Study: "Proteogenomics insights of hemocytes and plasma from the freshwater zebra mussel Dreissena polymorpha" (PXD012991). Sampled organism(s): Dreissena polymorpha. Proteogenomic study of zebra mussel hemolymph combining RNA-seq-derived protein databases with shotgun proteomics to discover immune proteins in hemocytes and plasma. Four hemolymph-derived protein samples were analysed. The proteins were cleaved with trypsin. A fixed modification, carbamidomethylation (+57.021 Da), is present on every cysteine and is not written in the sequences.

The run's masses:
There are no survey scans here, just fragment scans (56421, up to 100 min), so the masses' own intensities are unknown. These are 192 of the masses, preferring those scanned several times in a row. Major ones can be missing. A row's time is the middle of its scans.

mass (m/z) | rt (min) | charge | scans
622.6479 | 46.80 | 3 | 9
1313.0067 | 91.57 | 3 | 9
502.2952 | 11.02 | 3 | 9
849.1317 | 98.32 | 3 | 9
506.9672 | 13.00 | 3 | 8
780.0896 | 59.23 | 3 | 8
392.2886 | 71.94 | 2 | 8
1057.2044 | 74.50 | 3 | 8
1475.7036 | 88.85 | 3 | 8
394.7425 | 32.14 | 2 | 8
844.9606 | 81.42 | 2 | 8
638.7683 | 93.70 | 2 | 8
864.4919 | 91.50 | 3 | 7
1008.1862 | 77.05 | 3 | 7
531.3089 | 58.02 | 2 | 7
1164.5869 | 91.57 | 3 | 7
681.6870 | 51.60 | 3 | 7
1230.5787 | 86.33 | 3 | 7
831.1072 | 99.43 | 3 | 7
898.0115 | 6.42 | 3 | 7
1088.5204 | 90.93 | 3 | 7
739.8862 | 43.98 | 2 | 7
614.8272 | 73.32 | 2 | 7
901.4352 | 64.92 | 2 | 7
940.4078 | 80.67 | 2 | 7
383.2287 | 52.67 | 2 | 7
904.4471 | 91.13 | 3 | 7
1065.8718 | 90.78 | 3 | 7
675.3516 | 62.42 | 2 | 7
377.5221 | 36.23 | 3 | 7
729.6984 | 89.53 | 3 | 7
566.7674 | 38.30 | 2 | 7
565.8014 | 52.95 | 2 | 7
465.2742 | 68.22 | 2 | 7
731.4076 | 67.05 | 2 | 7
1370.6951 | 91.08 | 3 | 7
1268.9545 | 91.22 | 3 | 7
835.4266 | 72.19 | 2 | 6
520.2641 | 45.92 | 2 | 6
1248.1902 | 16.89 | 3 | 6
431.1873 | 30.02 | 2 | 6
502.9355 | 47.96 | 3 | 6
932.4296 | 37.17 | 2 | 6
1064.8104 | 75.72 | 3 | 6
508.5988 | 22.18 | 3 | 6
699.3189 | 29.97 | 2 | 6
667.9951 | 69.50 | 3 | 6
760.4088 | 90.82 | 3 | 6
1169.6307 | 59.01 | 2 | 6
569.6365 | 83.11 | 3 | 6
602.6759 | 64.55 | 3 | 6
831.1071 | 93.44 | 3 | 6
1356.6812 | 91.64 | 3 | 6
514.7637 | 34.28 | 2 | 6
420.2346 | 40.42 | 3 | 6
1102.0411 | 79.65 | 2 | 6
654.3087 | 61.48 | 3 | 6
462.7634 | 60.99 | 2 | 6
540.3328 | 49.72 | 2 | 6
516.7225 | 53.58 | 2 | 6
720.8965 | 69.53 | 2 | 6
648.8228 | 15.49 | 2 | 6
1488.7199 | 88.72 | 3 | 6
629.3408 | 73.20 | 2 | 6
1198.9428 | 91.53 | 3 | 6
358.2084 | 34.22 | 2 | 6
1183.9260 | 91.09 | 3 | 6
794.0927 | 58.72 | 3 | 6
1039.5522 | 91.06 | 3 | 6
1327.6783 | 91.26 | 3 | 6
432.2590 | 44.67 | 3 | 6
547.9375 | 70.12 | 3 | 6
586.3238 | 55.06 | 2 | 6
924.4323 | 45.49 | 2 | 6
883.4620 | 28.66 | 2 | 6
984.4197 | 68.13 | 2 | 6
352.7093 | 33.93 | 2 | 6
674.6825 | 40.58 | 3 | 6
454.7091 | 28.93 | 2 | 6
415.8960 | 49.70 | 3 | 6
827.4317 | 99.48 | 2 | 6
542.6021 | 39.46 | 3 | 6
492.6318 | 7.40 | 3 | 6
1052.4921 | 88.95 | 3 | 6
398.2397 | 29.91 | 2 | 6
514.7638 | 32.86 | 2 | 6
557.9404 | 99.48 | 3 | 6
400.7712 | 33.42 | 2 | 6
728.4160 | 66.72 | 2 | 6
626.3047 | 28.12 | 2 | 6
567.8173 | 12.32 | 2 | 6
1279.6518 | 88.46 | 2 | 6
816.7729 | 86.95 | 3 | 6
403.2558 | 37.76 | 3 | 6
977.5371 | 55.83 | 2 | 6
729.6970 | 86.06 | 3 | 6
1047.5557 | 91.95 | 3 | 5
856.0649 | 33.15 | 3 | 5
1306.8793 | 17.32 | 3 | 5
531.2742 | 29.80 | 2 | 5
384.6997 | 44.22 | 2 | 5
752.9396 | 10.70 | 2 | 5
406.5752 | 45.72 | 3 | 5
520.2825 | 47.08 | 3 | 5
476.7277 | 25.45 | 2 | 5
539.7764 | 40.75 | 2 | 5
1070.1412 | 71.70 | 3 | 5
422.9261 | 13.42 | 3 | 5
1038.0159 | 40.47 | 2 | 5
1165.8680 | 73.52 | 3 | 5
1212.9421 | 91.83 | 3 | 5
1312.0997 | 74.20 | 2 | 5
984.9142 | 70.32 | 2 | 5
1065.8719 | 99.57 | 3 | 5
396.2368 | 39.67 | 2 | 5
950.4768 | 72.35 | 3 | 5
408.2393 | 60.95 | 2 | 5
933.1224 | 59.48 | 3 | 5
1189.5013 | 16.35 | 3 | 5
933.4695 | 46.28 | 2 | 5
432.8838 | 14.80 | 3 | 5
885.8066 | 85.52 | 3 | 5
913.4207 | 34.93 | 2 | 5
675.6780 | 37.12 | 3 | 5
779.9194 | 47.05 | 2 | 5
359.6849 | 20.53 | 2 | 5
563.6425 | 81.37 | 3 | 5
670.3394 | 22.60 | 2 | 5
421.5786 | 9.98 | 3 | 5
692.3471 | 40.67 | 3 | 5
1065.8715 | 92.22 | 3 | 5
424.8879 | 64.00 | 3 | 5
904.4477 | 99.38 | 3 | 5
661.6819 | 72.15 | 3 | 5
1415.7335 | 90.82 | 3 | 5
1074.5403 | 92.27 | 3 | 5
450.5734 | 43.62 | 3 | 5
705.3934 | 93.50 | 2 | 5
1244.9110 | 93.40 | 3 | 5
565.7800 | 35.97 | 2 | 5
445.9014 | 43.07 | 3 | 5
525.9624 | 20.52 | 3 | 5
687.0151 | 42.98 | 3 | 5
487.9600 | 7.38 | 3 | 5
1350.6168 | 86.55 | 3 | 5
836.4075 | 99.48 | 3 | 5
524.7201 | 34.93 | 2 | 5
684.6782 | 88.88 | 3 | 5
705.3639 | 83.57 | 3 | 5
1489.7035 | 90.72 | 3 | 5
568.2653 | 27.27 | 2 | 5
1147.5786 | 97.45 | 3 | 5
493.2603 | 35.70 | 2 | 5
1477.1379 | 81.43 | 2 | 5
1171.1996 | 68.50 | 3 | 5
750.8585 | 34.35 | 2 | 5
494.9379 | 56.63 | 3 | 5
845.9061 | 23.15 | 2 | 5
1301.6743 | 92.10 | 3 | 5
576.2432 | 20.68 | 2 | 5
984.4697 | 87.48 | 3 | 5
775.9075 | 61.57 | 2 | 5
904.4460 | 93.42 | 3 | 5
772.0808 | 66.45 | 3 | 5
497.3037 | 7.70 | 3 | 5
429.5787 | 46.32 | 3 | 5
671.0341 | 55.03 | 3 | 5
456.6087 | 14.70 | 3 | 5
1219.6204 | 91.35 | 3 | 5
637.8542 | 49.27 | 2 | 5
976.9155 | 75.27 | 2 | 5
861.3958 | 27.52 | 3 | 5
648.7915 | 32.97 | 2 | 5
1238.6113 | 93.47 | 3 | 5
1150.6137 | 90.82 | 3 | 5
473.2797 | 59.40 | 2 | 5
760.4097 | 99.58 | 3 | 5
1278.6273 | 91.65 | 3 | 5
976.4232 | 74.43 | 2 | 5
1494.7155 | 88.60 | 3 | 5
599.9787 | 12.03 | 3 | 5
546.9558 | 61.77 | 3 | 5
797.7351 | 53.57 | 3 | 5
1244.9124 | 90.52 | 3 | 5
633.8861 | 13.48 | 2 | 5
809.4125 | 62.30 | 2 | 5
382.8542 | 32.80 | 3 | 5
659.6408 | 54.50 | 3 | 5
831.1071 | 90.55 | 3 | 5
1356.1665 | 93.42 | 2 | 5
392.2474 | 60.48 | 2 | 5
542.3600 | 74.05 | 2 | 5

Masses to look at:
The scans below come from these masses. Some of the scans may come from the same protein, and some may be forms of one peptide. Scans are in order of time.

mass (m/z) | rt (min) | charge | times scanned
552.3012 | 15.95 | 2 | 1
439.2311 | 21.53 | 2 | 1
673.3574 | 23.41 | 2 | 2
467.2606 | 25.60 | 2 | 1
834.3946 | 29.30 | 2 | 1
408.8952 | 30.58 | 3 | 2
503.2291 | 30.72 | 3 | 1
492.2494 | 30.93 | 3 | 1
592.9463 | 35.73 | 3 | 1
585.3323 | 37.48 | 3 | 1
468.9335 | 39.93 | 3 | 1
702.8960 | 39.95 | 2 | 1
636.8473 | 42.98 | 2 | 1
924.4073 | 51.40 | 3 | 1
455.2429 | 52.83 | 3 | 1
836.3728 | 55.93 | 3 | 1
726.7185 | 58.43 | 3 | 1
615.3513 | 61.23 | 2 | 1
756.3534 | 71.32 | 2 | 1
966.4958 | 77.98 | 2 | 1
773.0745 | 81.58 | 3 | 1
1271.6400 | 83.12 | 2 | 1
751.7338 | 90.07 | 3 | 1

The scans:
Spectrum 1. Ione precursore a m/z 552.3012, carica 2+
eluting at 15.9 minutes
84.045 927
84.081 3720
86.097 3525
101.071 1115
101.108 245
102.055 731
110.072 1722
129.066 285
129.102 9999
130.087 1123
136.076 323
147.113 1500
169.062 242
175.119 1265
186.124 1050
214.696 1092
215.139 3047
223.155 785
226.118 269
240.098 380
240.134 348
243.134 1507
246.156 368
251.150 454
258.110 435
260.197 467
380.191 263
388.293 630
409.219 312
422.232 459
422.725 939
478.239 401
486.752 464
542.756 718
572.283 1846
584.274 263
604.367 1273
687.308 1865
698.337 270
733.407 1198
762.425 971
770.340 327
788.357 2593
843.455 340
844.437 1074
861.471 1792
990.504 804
Matched peaks: y1 +K at 147.113, y2 +L at 260.197, y3 +K at 388.293, y5 +SE at 604.367, y6 +E at 733.407, y7 +Q at 861.471, y8 +E at 990.504, b2 +LE at 243.134, y1-H2O at 129.102, y1-NH3 at 130.087, y7-H2O at 843.455, y7-NH3 at 844.437, y7-H2O++ at 422.232, y7-NH3++ at 422.725, y8-H2O++ at 486.752, a2 at 215.139, Imm-E-H2O at 84.045, Imm-K-NH3 at 84.081, Imm-L/I at 86.097, Imm-Q at 101.071, Imm-K at 101.108, Imm-E at 102.055
Candidate: LEQESEKLK
Certainty: 99%
Source protein: Uncharacterized protein (DPMN_113168, A0A9D4KHY8)

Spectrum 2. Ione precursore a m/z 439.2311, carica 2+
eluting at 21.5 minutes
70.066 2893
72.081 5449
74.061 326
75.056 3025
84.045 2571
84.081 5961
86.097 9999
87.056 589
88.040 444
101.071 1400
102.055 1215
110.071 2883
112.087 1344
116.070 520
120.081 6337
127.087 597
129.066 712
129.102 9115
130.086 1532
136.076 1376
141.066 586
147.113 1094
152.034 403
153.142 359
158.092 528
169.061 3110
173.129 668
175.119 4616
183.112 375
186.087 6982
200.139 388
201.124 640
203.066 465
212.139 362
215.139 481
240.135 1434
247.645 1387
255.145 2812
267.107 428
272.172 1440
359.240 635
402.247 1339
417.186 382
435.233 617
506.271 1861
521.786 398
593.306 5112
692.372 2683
Matched peaks: y1 +R at 175.119, y2 +P at 272.172, y3 +Y at 435.233, y4 +A at 506.271, y5 +S at 593.306, y6 +V at 692.372, b2 +GQ at 186.087, y2-NH3 at 255.145, b2-NH3 at 169.061, a2 at 158.092, Imm-P at 70.066, Imm-V at 72.081, Imm-Q-NH3 at 84.045, Imm-Q at 101.071, Imm-R-NH3 at 112.087, Imm-Y at 136.076
Candidate: GQVSAYPR
Certainty: 99%
Source protein: DNA replication licensing factor MCM4 (DPMN_179820, A0A9D4EHU2)

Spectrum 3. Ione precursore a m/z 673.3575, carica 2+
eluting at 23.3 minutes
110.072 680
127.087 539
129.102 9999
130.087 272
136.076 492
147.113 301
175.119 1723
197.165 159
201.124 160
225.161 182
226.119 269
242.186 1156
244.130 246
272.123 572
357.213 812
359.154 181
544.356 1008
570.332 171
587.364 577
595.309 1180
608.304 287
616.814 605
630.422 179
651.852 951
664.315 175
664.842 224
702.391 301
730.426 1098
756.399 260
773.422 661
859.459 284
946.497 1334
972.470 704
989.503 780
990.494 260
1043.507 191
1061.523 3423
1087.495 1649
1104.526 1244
Matched peaks: y1 +R at 175.119, y4 +LQK(carb) at 587.364, y5 +D at 702.391, y6 +A at 773.422, y8 +SE at 989.503, y9 +D at 1104.526, y10++ +K at 616.814, b2 +LK at 242.186, b3 +D at 357.213, y4-NH3 at 570.332, y6-NH3 at 756.399, y8-NH3 at 972.470, y9-NH3 at 1087.495, y10-NH3++ at 608.304, b2-NH3 at 225.161, precursor-NH3++ at 664.842
Candidate: LKDSEADLQK(carb)R
Certainty: 65%
Source protein: Septin-7 (DPMN_193082, A0A9D3Y618), if the peptide is right

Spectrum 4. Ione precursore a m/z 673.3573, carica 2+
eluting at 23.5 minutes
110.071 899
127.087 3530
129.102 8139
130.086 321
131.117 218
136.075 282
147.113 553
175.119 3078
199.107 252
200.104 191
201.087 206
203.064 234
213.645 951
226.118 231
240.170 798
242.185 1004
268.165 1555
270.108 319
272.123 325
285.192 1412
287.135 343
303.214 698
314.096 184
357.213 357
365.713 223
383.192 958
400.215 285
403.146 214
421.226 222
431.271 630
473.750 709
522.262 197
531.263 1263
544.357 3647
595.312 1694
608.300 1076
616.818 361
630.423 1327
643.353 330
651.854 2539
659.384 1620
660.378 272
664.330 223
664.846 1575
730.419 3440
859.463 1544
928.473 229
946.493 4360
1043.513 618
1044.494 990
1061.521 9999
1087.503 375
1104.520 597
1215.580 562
Matched peaks: y1 +R at 175.119, y2 +K at 303.214, y3 +Q at 431.271, y4 +L at 544.357, y5 +D at 659.384, y6 +A at 730.419, y6++ at 365.713, y7 +E at 859.463, y8 +S at 946.493, y8++ at 473.750, y9 +D at 1061.521, y9++ at 531.263, y10++ +K(carb) at 616.818, b2 +LK(carb) at 285.192, b3 +D at 400.215, y7-H2O++ at 421.226, y9-NH3 at 1044.494, y10-NH3++ at 608.300, b2-NH3 at 268.165, b3-NH3 at 383.192, precursor-NH3++ at 664.846, int EA at 201.087, int DS at 203.064, int K(carb)D at 287.135, int DSEA at 403.146
Candidate: LK(carb)DSEADLQKR
Certainty: 85%
Source protein: Septin-7 (DPMN_193082, A0A9D3Y618)

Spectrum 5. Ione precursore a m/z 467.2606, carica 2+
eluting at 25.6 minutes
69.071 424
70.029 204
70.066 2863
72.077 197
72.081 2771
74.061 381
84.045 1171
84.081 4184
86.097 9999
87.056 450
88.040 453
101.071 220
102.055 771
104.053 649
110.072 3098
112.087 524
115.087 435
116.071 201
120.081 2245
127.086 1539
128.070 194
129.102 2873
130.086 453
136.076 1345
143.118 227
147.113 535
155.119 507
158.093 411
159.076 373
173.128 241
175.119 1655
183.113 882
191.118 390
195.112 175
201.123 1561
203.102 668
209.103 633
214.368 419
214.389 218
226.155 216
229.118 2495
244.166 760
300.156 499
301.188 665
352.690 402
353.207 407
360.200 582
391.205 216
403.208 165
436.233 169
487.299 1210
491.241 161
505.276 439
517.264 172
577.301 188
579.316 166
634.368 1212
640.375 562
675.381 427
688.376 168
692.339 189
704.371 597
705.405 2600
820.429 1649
Matched peaks: y1 +K at 147.113, y2 +P at 244.166, y4 +SR at 487.299, y5 +F at 634.368, y6 +A at 705.405, y6++ at 353.207, y7 +D at 820.429, b2 +ID at 229.118, b3 +A at 300.156, y1-H2O at 129.102, y1-NH3 at 130.086, y2-H2O at 226.155, y6-NH3 at 688.376, a2 at 201.123, Imm-P at 70.066, Imm-K-NH3 at 84.081, Imm-L/I at 86.097, Imm-D at 88.040, Imm-R-NH3 at 112.087, Imm-F at 120.081
Candidate: IDAFSRPK
Certainty: 99%
Source protein: Uncharacterized protein (DPMN_113168, A0A9D4KHY8)

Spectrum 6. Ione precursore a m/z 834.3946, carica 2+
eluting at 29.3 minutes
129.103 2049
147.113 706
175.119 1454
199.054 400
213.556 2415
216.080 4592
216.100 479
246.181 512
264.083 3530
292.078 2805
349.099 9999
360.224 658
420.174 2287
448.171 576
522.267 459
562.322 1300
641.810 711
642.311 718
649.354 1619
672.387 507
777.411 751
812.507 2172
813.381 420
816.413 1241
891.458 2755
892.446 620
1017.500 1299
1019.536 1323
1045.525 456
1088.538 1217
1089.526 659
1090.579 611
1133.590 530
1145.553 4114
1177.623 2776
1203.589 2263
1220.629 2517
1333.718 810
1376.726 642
Matched peaks: y1 +K at 147.113, y2 +V at 246.181, y3 +N at 360.224, y5 +TT at 562.322, y6 +S at 649.354, y7 +Q at 777.411, y8 +N at 891.458, y10 +AK(carb) at 1133.590, y11 +S at 1220.629, y13 +GV at 1376.726, b2 +CM at 292.078, b3 +G at 349.099, b4 +V at 448.171, y1-H2O at 129.103, y9-NH3 at 1045.525, y11-NH3 at 1203.589, a2 at 264.083, a4 at 420.174, int QS at 216.100
Candidate: CMGVSAK(carb)NQSTTNVK
Certainty: 85%
Source protein: Uncharacterized protein (DPMN_113168, A0A9D4KHY8)

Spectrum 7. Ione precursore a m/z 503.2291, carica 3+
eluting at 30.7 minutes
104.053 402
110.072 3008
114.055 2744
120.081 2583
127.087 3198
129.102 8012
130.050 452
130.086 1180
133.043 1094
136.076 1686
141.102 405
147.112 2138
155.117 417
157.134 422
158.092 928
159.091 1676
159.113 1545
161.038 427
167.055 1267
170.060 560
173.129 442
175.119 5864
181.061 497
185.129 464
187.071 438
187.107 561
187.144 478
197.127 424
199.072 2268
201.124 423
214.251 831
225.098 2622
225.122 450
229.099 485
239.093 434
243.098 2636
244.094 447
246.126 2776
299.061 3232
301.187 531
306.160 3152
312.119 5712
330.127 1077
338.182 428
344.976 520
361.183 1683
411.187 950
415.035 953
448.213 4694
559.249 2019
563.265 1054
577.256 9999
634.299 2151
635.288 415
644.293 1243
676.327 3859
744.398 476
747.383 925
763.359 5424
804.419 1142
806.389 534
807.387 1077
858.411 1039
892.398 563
Matched peaks: no assignments
Candidate: unassigned

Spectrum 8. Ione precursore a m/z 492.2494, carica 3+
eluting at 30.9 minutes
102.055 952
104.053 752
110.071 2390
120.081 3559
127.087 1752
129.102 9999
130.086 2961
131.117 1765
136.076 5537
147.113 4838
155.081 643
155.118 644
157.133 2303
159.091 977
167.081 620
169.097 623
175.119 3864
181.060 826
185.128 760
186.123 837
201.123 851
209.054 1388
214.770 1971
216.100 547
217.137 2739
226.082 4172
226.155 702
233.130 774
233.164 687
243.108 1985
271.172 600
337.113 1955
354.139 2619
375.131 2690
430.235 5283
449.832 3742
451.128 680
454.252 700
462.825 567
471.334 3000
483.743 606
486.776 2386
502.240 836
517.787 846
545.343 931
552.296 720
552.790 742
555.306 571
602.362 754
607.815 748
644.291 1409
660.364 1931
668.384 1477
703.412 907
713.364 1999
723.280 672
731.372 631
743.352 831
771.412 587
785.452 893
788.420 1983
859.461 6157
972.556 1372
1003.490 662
Matched peaks: y1 +K at 147.113, y4 +RLE at 545.343, y5 +D at 660.364, y6 +Q at 788.420, y7 +A at 859.461, y7++ at 430.235, y8 +I at 972.556, y8++ at 486.776, y9++ +M at 552.296, y1-H2O at 129.102, y1-NH3 at 130.086, y10-NH3++ at 607.815, b2-H2O at 226.082, b3-H2O at 354.139, a1 at 102.055, a2 at 216.100, Imm-M at 104.053
Candidate: ENQMIAQDRLEK
Certainty: 99%
Source protein: Uncharacterized protein (DPMN_113168, A0A9D4KHY8)

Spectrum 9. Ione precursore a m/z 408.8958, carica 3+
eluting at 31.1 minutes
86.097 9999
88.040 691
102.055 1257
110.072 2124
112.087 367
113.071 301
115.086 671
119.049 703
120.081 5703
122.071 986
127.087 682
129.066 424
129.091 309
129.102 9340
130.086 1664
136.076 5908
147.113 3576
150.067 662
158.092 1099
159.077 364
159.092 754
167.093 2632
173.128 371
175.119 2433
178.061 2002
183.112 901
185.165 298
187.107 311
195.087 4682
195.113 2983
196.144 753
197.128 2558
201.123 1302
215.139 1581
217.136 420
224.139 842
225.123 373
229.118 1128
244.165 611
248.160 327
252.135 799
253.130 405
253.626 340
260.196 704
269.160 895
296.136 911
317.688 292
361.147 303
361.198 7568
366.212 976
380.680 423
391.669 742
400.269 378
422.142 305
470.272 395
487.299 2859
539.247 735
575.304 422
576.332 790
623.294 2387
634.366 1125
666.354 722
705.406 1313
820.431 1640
Against scan 5, this peptide measures about 291.16 Da heavier. Shared peaks include that scan's y1, y2, y4, y5, y6 and y7.
Matched peaks: y1 +K at 147.113, y2 +P at 244.165, y3 +R at 400.269, y4 +S at 487.299, y5 +F at 634.366, y5++ at 317.688, y6 +A at 705.406, y7 +D at 820.431, y1-H2O at 129.102, y1-NH3 at 130.086, y4-NH3 at 470.272, Imm-L/I at 86.097, Imm-D at 88.040, Imm-R-NH3 at 112.087, Imm-F at 120.081, Imm-Y at 136.076
Candidate: YKIDAFSRPK
Certainty: 99%
Source protein: Uncharacterized protein (DPMN_113168, A0A9D4KHY8)

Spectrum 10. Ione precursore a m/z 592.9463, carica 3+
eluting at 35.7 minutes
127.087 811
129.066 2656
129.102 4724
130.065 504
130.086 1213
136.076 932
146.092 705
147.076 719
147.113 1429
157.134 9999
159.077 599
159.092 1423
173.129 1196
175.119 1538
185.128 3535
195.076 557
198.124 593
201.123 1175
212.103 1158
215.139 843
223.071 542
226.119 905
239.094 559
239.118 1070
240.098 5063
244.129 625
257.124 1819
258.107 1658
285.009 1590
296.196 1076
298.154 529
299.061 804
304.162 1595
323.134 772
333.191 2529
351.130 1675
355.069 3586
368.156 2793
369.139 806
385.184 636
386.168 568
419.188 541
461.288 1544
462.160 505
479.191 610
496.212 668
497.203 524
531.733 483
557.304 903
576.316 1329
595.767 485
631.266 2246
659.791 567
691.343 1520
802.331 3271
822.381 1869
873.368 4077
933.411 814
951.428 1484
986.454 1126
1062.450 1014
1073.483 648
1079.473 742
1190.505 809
Matched peaks: y1 +K at 147.113, y2 +W at 333.191, y3 +K at 461.288, y4 +D at 576.316, y5 +D at 691.343, y6 +M at 822.381, y7 +E at 951.428, y8 +Q at 1079.473, b2 +AL at 185.128, y1-H2O at 129.102, y1-NH3 at 130.086, y7-H2O at 933.411, y8-NH3 at 1062.450, y8-NH3++ at 531.733, y9-NH3 at 1190.505, y9-NH3++ at 595.767, y10-NH3++ at 659.791, a2 at 157.134, int EQQ-H2O at 368.156, int QQQ at 385.184, int EQQ at 386.168, Imm-W at 159.092
Candidate: ALEQQQQEMDDKWK
Certainty: 99%
Source protein: Septin-7 (DPMN_193082, A0A9D3Y618)

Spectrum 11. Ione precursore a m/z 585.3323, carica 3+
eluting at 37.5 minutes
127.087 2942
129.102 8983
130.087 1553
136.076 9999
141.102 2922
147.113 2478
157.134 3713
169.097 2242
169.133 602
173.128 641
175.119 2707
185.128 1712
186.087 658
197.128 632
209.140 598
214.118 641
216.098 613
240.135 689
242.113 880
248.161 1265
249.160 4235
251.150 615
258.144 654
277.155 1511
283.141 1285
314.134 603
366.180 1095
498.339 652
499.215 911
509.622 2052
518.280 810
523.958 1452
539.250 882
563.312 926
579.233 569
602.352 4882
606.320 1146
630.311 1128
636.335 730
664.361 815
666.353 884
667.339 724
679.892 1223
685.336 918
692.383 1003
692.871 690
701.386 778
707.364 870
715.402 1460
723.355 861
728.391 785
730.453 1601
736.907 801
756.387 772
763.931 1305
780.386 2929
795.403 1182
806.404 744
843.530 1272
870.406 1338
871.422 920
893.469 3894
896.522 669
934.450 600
Matched peaks: y1 +K at 147.113, y2 +T at 248.161, y6 at 602.352, y7 +K at 730.453, y8 +I at 843.530, y13++ at 701.386, y14++ +A at 736.907, y15+++ +P at 523.958, b2 +LA at 185.128, y1-H2O at 129.102, y1-NH3 at 130.087, y13-H2O++ at 692.383, y13-NH3++ at 692.871, y14-NH3++ at 728.391, a2 at 157.134, int APA at 240.135, int PGS at 242.113, int GSL at 258.144, int PAN at 283.141, int PANTD at 499.215
Candidate: LAPANTDGK(carb)IKPGSLTK
Certainty: 55%
Next best: (carb)-LAPANTDGKIKPGSLTK [25%]
The peaks do not settle the modification site.
Source protein: Septin-7 (DPMN_193082, A0A9D3Y618), if the peptide is right

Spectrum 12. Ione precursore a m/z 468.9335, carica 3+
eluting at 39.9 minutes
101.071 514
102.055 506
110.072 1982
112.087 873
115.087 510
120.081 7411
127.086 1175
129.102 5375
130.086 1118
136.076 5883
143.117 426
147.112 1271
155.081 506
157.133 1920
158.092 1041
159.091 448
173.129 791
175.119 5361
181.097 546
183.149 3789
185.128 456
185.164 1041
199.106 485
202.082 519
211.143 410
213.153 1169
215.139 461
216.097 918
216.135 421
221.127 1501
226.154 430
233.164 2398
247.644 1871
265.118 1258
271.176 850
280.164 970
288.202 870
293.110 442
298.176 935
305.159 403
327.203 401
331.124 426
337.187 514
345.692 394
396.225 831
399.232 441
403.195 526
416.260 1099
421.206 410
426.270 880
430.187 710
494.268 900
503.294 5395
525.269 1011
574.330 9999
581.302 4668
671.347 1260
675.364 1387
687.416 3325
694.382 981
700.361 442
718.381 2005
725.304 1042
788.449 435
Matched peaks: y1 +R at 175.119, y2 +I at 288.202, y3 +Q at 416.260, y4 +S at 503.294, y5 +A at 574.330, y6 +L at 687.416, b2 +YE at 293.110, b3 +K at 421.206, b6 +PTV at 718.381, y1-NH3 at 158.092, y2-NH3 at 271.176, y3-NH3 at 399.232, b3-H2O at 403.195, b6-H2O at 700.361, a2 at 265.118, int PTV-H2O at 280.164, int PTV at 298.176, int KPT at 327.203, int KPTV at 426.270, Imm-Q at 101.071, Imm-E at 102.055, Imm-R-NH3 at 112.087, Imm-Y at 136.076
Candidate: YEKPTVLASQIR
Certainty: 99%
Source protein: Uncharacterized protein (DPMN_113168, A0A9D4KHY8)

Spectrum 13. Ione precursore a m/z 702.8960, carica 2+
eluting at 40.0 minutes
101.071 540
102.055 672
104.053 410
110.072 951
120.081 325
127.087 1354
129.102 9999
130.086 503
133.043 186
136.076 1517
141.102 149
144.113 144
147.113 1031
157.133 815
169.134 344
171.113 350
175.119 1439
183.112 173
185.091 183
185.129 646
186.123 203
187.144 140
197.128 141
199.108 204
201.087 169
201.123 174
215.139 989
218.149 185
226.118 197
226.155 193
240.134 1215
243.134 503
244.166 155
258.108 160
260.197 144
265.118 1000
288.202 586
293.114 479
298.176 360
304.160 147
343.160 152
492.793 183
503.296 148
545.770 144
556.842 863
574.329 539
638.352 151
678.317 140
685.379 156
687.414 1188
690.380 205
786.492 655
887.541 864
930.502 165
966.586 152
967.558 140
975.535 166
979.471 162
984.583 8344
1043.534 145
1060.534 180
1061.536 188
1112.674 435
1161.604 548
Same neutral mass as scan 12, in a different charge state and at about the same time. Recurring here: that scan's b2, y1, y2, y4, y5 and y6.
Matched peaks: y1 +R at 175.119, y2 +I at 288.202, y4 +SQ at 503.296, y5 +A at 574.329, y6 +L at 687.414, y7 +V at 786.492, y8 +T at 887.541, y9 +P at 984.583, y9++ at 492.793, y10 +K at 1112.674, y10++ at 556.842, b2 +YE at 293.114, y9-H2O at 966.586, y9-NH3 at 967.558, a2 at 265.118, int LA-CO at 157.133, int PT-CO at 171.113, int TV-H2O at 183.112, int LA at 185.129, int PT at 199.108, int TV at 201.123, int KP at 226.155, int PTV at 298.176, Imm-Q at 101.071, Imm-E at 102.055, Imm-Y at 136.076
Candidate: YEKPTVLASQIR
Certainty: 99%
Source protein: Uncharacterized protein (DPMN_113168, A0A9D4KHY8)

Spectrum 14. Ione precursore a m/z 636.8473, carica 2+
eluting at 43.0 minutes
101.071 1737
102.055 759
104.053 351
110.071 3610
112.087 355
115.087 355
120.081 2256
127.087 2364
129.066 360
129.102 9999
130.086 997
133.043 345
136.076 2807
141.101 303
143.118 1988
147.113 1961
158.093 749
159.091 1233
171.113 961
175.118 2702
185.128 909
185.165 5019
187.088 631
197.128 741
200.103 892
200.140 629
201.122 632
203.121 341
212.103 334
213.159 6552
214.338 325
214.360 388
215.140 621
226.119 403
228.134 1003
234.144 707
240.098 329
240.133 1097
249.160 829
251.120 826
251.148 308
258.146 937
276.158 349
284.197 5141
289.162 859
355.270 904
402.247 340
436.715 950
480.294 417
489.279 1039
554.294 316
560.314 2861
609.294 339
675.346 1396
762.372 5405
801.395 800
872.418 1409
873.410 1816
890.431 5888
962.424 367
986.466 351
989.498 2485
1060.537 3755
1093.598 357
Matched peaks: y1 +R at 175.118, y3 +GG at 289.162, y4 +L at 402.247, y5 +S at 489.279, y6 +A at 560.314, y7 +D at 675.346, y8 +S at 762.372, y9 +Q at 890.431, y10 +V at 989.498, y11 +A at 1060.537, b2 +VL at 213.159, b3 +A at 284.197, y1-NH3 at 158.093, y9-H2O at 872.418, y9-NH3 at 873.410, y9-H2O++ at 436.715, a2 at 185.165, int AV-CO at 143.118, int AV at 171.113, int LA at 185.128, int VQ-CO at 200.140, int SL at 201.122, int VQ at 228.134, int SLG-H2O at 240.133, int SLG at 258.146, Imm-Q at 101.071, Imm-R-NH3 at 112.087
Candidate: VLAVQSDASLGGR
Certainty: 99%
Source protein: Uncharacterized protein (DPMN_113168, A0A9D4KHY8)

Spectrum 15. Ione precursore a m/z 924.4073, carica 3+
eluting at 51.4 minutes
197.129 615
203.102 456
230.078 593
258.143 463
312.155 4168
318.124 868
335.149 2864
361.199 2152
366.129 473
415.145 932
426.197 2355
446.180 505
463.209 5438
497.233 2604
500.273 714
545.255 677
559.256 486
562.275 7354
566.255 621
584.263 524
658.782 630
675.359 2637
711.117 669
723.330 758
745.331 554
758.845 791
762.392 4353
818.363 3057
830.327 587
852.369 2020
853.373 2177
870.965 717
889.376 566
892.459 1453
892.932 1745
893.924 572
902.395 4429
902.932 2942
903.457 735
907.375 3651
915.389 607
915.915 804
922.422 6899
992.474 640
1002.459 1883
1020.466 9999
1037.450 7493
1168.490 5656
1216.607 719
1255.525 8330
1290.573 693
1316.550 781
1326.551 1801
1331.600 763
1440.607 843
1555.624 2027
Matched peaks: y2 +CR at 335.149, y3 +Q at 463.209, y4 +V at 562.275, y5 +I at 675.359, y6 +S at 762.392, y7 +C at 922.422, y8 +D at 1037.450, y9 +M at 1168.490, y10 +S at 1255.525, y11 +A at 1326.551, y12 +N at 1440.607, y13 +D at 1555.624, b2 +TT at 203.102, b8 at 907.375, b9 +I at 1020.466, b10++ +P at 559.256, b12 +VD at 1331.600, b13++ +N at 723.330, b14++ +A at 758.845, y2-NH3 at 318.124, y3-NH3 at 446.180, y4-NH3 at 545.255, b8-H2O at 889.376, b9-H2O at 1002.459, a9 at 992.474, int PV at 197.129, int DN at 230.078, int KE at 258.143, int PVD at 312.155, int PVDN at 426.197, int PVDNA at 497.233, int KEEI at 500.273, int PVDNAS at 584.263
Candidate: TTCGTKEEIPVDNASMDCSIVQCR
Certainty: 75%

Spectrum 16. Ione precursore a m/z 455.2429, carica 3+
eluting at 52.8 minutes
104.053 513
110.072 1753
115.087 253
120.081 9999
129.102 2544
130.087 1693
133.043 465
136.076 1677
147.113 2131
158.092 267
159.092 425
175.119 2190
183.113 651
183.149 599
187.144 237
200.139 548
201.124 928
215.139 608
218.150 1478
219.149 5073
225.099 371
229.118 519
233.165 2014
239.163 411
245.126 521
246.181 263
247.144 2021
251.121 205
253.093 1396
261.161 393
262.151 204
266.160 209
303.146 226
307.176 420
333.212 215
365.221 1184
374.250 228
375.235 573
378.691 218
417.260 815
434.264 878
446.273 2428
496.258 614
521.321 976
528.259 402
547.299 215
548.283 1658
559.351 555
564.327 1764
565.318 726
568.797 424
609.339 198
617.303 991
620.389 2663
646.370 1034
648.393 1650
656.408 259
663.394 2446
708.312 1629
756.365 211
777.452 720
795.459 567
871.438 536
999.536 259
Matched peaks: y1 +R at 175.119, y2 +S at 262.151, y3 +L at 375.235, y4 +A at 446.273, y5 +L at 559.351, y6 +P at 656.408, b4 at 548.283, b5 +C at 708.312, y1-NH3 at 158.092, y2-NH3 at 245.126, b2-NH3 at 303.146, Imm-C(cam) at 133.043, Imm-Y at 136.076
Candidate: YRLDCPLALSR
Certainty: 99%
Source protein: Vacuolar protein sorting-associated protein 28 homolog (DPMN_083798, A0A9D3Y9Z5)

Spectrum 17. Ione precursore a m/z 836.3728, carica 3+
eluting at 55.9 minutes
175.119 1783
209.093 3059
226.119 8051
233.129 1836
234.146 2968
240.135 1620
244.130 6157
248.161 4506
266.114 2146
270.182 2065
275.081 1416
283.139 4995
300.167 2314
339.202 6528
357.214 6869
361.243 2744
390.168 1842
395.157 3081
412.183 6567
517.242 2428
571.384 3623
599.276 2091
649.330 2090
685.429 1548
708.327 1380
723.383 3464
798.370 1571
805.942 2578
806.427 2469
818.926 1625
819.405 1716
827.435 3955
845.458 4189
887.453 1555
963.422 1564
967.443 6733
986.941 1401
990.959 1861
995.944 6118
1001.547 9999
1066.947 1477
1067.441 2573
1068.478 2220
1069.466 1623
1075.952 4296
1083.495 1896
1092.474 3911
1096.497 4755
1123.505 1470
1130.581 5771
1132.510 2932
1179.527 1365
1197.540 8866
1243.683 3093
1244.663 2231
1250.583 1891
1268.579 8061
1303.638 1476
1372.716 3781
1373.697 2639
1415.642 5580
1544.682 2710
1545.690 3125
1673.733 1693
Matched peaks: y2 +SK at 234.146, y6 at 723.383, y8 +ED at 967.443, y9 +E at 1096.497, y10 +T at 1197.540, y10++ at 599.276, y11 +A at 1268.579, y12 +F at 1415.642, y12++ at 708.327, y13 +E at 1544.682, y14 +E at 1673.733, y17++ +GPY at 995.944, y18++ +C at 1075.952, y19++ +L at 1132.510, b2 +DK at 244.130, b3 +L at 357.214, b4 +C at 517.242, b8 at 963.422, b9 +E at 1092.474, y10-H2O at 1179.527, y11-H2O at 1250.583, y17-H2O++ at 986.941, y18-H2O++ at 1066.947, y18-NH3++ at 1067.441, y19-H2O++ at 1123.505, b2-H2O at 226.119, b3-H2O at 339.202, int PYE at 390.168, y13 iso1 at 1545.690
Candidate: DKLCGPYEEFATEEDREGFSK
Certainty: 99%
Source protein: Uncharacterized protein (DPMN_113168, A0A9D4KHY8)

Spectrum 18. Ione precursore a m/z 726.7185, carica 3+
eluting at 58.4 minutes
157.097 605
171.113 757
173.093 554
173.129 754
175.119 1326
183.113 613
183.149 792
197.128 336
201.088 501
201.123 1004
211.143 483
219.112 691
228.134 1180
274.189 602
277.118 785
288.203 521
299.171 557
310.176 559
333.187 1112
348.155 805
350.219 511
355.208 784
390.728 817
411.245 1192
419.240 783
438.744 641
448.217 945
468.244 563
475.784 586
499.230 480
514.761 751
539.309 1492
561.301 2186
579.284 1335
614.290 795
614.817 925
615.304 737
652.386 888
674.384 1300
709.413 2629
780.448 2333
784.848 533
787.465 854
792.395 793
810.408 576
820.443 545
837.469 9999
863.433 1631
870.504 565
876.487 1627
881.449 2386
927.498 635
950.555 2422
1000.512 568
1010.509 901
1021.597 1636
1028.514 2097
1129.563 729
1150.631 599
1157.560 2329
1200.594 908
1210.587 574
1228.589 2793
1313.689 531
Matched peaks: y1 +R at 175.119, y2 +V at 274.189, y3 +H at 411.245, y4 +Q at 539.309, y5 +L at 652.386, y6 +G at 709.413, y6++ at 355.208, y7 +A at 780.448, y7++ at 390.728, y8 +G at 837.469, y8++ at 419.240, y9 +L at 950.555, y9++ at 475.784, y10 +A at 1021.597, y11 +E at 1150.631, b2 +EA at 201.088, b5 +QER at 614.290, b7 +PV at 810.408, b8 +A at 881.449, b9 +F at 1028.514, b9++ at 514.761, b10 +E at 1157.560, b10++ at 579.284, b11 +A at 1228.589, y8-NH3 at 820.443, b7-H2O at 792.395, b8-H2O at 863.433, b9-H2O at 1010.509, b11-H2O at 1210.587, a2 at 173.093, a10 at 1129.563, int VA at 171.113, int PV at 197.128, int AF at 219.112, int FE at 277.118, int GLQ at 299.171, int AFE at 348.155
Candidate: EAQERPVAFEALGAGLQHVR
Certainty: 99%
Source protein: Uncharacterized protein (DPMN_113168, A0A9D4KHY8)

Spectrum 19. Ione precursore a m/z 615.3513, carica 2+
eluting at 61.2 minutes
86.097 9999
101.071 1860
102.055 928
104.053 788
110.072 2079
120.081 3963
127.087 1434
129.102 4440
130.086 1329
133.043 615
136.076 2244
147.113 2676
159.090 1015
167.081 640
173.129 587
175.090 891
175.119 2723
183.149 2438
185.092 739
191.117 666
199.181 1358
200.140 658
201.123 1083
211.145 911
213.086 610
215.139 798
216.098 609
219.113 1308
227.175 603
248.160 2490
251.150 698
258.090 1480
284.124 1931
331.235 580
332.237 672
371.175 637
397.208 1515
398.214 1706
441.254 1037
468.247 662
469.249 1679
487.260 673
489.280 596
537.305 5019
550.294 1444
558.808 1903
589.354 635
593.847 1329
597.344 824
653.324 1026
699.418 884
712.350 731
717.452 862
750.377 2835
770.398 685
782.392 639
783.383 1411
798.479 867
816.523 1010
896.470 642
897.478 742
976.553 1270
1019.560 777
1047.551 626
Matched peaks: y1 +K at 147.113, y2 +T at 248.160, y5 +ELV at 589.354, y6 +K at 717.452, y7 +V at 816.523, y8 +C at 976.553, y9++ +P at 537.305, b6 at 770.398, y1-NH3 at 130.086, a1 at 129.102, Imm-L/I at 86.097, Imm-E at 102.055, Imm-C(cam) at 133.043
Candidate: (carb)-LPCVKELVTK
Certainty: 70%
Next best: LPCVK(carb)ELVTK [5%]
The peaks do not settle the modification site.
Source protein: Uncharacterized protein (DPMN_113168, A0A9D4KHY8), if the peptide is right

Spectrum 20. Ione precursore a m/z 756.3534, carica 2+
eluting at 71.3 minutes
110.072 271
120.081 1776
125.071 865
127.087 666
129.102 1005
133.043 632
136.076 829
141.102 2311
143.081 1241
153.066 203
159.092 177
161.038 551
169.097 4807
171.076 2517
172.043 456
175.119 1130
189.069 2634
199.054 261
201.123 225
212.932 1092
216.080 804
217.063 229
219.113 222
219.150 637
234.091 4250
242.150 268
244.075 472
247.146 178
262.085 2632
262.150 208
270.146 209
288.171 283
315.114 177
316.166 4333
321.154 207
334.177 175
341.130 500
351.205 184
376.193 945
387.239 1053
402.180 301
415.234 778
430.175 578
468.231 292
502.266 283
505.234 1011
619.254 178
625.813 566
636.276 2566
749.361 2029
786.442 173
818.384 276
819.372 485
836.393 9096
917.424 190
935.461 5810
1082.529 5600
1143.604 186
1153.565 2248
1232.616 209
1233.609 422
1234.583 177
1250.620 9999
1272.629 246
Matched peaks: y1 +R at 175.119, y2 +S at 262.150, y3 +N at 376.193, y4 +E at 505.234, y5 +M at 636.276, y6 +L at 749.361, y7 +S at 836.393, y8 +V at 935.461, y8++ at 468.231, y9 +F at 1082.529, y10 +A at 1153.565, y11 +P at 1250.620, y11++ at 625.813, b2 +CT at 262.085, b4 +PA at 430.175, y5-NH3 at 619.254, y7-H2O at 818.384, y7-NH3 at 819.372, y11-H2O at 1232.616, b2-H2O at 244.075, b3-H2O at 341.130, a1 at 133.043, a2 at 234.091, a4 at 402.180, int PA-CO at 141.102, int PA at 169.097, int SL at 201.123, int AF at 219.113, int FV-CO at 219.150, int FV at 247.146, int TPA at 270.146, int PAF at 316.166, int FVS at 334.177, int PAFV at 415.234, int PAFVS at 502.266, Imm-F at 120.081
Candidate: CTPAFVSLMENSR
Certainty: 99%
Source protein: Uncharacterized protein (DPMN_113168, A0A9D4KHY8)

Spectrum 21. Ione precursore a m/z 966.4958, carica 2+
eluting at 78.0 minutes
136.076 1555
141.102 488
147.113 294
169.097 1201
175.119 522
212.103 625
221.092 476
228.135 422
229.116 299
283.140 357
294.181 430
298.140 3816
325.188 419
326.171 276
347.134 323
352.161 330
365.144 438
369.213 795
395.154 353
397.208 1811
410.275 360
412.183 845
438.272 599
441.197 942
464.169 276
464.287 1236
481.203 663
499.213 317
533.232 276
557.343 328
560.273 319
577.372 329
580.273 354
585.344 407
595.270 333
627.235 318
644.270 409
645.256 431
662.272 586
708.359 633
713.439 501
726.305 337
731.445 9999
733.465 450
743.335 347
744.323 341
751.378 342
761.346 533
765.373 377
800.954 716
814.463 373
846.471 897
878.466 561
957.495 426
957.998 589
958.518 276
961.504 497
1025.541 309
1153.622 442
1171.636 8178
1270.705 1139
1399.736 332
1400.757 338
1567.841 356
Matched peaks: y1 +K at 147.113, y2 +F at 294.181, y4 +GL at 464.287, y5 +I at 577.372, y7 +PG at 731.445, y8 +D at 846.471, y9 +D at 961.504, y11 +PI at 1171.636, y12 +V at 1270.705, y13 +E at 1399.736, y15 +PA at 1567.841, b3 +YSN at 365.144, b5 +PA at 533.232, b6 +E at 662.272, b7 +V at 761.346, y11-H2O at 1153.622, b3-H2O at 347.134, b6-H2O at 644.270, b6-NH3 at 645.256, b7-H2O at 743.335, b7-NH3 at 744.323, int PA-CO at 141.102, int PA at 169.097, int NP at 212.103, int GIG at 228.135, int EV at 229.116, int NPA at 283.140, int PAE at 298.140, int PGIG at 325.188, int EVP at 326.171, int PAEV at 397.208, int NPAE at 412.183, int PGIGL at 438.272, int PIDD at 441.197, int PIDDPG at 595.270, Imm-Y at 136.076
Candidate: YSNPAEVPIDDPGIGLFK
Certainty: 99%
Source protein: Uncharacterized protein (DPMN_113168, A0A9D4KHY8)

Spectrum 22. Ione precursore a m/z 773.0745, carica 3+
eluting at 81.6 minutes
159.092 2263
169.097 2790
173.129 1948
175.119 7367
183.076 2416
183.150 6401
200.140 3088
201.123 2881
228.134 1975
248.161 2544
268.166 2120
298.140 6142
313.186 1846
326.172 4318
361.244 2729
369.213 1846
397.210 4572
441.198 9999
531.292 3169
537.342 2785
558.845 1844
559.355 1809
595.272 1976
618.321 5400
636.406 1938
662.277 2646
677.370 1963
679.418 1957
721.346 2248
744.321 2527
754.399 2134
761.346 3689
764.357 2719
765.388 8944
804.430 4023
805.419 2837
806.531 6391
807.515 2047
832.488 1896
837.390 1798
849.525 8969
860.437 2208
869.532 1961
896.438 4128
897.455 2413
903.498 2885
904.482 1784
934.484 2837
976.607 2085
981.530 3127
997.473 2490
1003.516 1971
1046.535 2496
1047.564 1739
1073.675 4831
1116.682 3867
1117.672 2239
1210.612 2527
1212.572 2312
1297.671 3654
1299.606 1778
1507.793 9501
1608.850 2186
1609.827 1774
Matched peaks: y2 +TK at 248.161, y3 +I at 361.244, y5 +FK(carb) at 679.418, y7 +GL at 849.525, y10 +PGI at 1116.682, y10++ at 558.845, b6 at 662.277, b7 +V at 761.346, y7-NH3 at 832.488, b7-NH3 at 744.321
Candidate: YSNPAEVPIDDPGIGLFK(carb)ITK
Certainty: 40%
Source protein: Uncharacterized protein (DPMN_113168, A0A9D4KHY8), if the peptide is right

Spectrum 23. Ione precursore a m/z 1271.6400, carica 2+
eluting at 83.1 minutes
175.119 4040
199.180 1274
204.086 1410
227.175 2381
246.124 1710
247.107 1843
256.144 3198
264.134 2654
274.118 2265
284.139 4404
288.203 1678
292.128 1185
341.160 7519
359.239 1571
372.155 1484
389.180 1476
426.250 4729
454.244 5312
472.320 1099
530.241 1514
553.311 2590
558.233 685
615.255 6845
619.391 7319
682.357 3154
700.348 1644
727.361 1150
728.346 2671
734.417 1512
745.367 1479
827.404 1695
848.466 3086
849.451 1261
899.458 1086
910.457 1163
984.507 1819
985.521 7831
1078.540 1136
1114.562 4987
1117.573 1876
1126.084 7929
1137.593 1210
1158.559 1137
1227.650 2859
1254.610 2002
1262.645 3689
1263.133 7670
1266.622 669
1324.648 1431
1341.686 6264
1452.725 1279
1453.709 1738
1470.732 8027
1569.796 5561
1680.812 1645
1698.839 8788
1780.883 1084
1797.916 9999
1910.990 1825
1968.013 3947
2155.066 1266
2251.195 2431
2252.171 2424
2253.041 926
Matched peaks: y1 +R at 175.119, y2 +L at 288.203, y3 +A at 359.239, y4 +L at 472.320, y5 +F at 619.391, y6 +D at 734.417, y7 +N at 848.466, y8 +H at 985.521, y9 +E at 1114.562, y10 +L at 1227.650, y11 +N at 1341.686, y12 +E at 1470.732, y13 +V at 1569.796, y14 +E at 1698.839, y15 +V at 1797.916, y15++ at 899.458, y16 +I at 1910.990, y17 +G at 1968.013, y17++ at 984.507, y19++ +PW at 1126.084, b2 +QY at 292.128, b3 +P at 389.180, b6 +WGI at 745.367, y11-NH3 at 1324.648, y12-H2O at 1452.725, y12-NH3 at 1453.709, y14-H2O at 1680.812, y15-NH3 at 1780.883, y19-NH3++ at 1117.573, b2-H2O at 274.118, b3-NH3 at 372.155, b4-NH3 at 558.233, b5-NH3 at 615.255, b6-H2O at 727.361, b6-NH3 at 728.346, b7-NH3 at 827.404, a2 at 264.134, precursor-H2O++ at 1262.645, precursor-NH3++ at 1263.133, int PW-CO at 256.144, int PW at 284.139, int PWG at 341.160, int PWGI at 454.244, int PWGIV at 553.311, int PWGIVE at 682.357
Candidate: QYPWGIVEVENLEHNDFLALR
Certainty: 99%
Source protein: Septin-7 (DPMN_193082, A0A9D3Y618)

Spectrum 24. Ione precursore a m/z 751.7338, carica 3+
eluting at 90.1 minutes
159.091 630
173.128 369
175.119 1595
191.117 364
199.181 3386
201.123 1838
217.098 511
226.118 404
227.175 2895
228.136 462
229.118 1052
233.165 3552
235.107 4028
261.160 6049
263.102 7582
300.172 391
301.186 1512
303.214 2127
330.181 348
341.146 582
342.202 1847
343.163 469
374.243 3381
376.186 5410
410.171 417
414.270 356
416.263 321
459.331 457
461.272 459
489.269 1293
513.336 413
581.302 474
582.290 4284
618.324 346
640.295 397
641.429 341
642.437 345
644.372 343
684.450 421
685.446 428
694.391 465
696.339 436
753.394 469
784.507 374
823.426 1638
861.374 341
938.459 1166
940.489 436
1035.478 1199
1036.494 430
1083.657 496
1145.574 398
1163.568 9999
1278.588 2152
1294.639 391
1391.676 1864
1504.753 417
Matched peaks: y2 +RK at 303.214, y4 +YD at 581.302, y5 +L at 694.391, y6 +E at 823.426, y7 +D at 938.459, y9 +PQ at 1163.568, y9++ at 582.290, y10 +D at 1278.588, y11 +L at 1391.676, y11++ at 696.339, y12 +I at 1504.753, b2 +FD at 263.102, b3 +L at 376.186, b4 +I at 489.269, y9-H2O at 1145.574, b5-H2O at 618.324, a2 at 235.107, a4 at 461.272, int LI-CO at 199.181, int DL-CO at 201.123, int PQ at 226.118, int LI at 227.175, int DL at 229.118, int IF-CO at 233.165, int IF at 261.160, int DPQ at 341.146, int DLI at 342.202, int LIF at 374.243
Candidate: FDLIFLILDPQDELYDRK
Certainty: 99%
Source protein: DNA replication licensing factor MCM4 (DPMN_179820, A0A9D4EHU2)

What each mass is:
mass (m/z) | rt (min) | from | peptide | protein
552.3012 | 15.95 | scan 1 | LEQESEKLK | Uncharacterized protein (A0A9D4KHY8)
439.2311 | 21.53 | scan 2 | GQVSAYPR | DNA replication licensing factor MCM4 (A0A9D4EHU2)
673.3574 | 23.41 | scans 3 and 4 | LK(carb)DSEADLQKR | Septin-7 (A0A9D3Y618)
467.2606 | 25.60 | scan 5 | IDAFSRPK | Uncharacterized protein (A0A9D4KHY8)
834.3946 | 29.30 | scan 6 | CMGVSAK(carb)NQSTTNVK | Uncharacterized protein (A0A9D4KHY8)
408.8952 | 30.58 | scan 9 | YKIDAFSRPK | Uncharacterized protein (A0A9D4KHY8)
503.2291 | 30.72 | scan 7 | unknown | -
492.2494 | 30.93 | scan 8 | ENQMIAQDRLEK | Uncharacterized protein (A0A9D4KHY8)
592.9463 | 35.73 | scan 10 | ALEQQQQEMDDKWK | Septin-7 (A0A9D3Y618)
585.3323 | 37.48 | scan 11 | LAPANTDGK(carb)IKPGSLTK (uncertain) | Septin-7 (A0A9D3Y618), if the peptide is right
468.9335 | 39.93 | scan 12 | YEKPTVLASQIR | Uncharacterized protein (A0A9D4KHY8)
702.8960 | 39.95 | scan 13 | YEKPTVLASQIR | Uncharacterized protein (A0A9D4KHY8)
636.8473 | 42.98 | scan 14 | VLAVQSDASLGGR | Uncharacterized protein (A0A9D4KHY8)
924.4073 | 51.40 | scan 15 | TTCGTKEEIPVDNASMDCSIVQCR (uncertain) | -
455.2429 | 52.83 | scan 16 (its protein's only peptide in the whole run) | YRLDCPLALSR | Vacuolar protein sorting-associated protein 28 homolog (A0A9D3Y9Z5) (rests on one peptide)
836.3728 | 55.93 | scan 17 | DKLCGPYEEFATEEDREGFSK | Uncharacterized protein (A0A9D4KHY8)
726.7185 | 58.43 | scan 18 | EAQERPVAFEALGAGLQHVR | Uncharacterized protein (A0A9D4KHY8)
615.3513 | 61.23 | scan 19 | (carb)-LPCVKELVTK (uncertain) | Uncharacterized protein (A0A9D4KHY8), if the peptide is right
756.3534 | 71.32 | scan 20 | CTPAFVSLMENSR | Uncharacterized protein (A0A9D4KHY8)
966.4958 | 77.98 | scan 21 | YSNPAEVPIDDPGIGLFK | Uncharacterized protein (A0A9D4KHY8)
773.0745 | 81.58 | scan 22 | YSNPAEVPIDDPGIGLFK(carb)ITK (only a guess) | Uncharacterized protein (A0A9D4KHY8), if the peptide is right
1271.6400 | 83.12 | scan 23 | QYPWGIVEVENLEHNDFLALR | Septin-7 (A0A9D3Y618)
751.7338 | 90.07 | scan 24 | FDLIFLILDPQDELYDRK | DNA replication licensing factor MCM4 (A0A9D4EHU2)

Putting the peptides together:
- Scans 1, 5, 6, 8, 9, 12, 13, 14, 17, 18, 20 and 21: 11 peptides of Uncharacterized protein (DPMN_113168, A0A9D4KHY8). These scans cover residues 34-61, 224-236, 254-263, 268-276, 448-465, 616-627, 645-665, 706-725 and 773-784 of its 855 residues. Scans 19 and 22 may belong here too.
- Scans 2 and 24: 2 peptides of DNA replication licensing factor MCM4 (DPMN_179820, A0A9D4EHU2). These scans cover residues 643-660 and 724-731 of its 864 residues.
- Scans 4, 10 and 23: 3 peptides of Septin-7 (DPMN_193082, A0A9D3Y618). These scans cover residues 328-348, 431-441 and 448-461 of its 495 residues. Scans 3 and 11 may belong here too.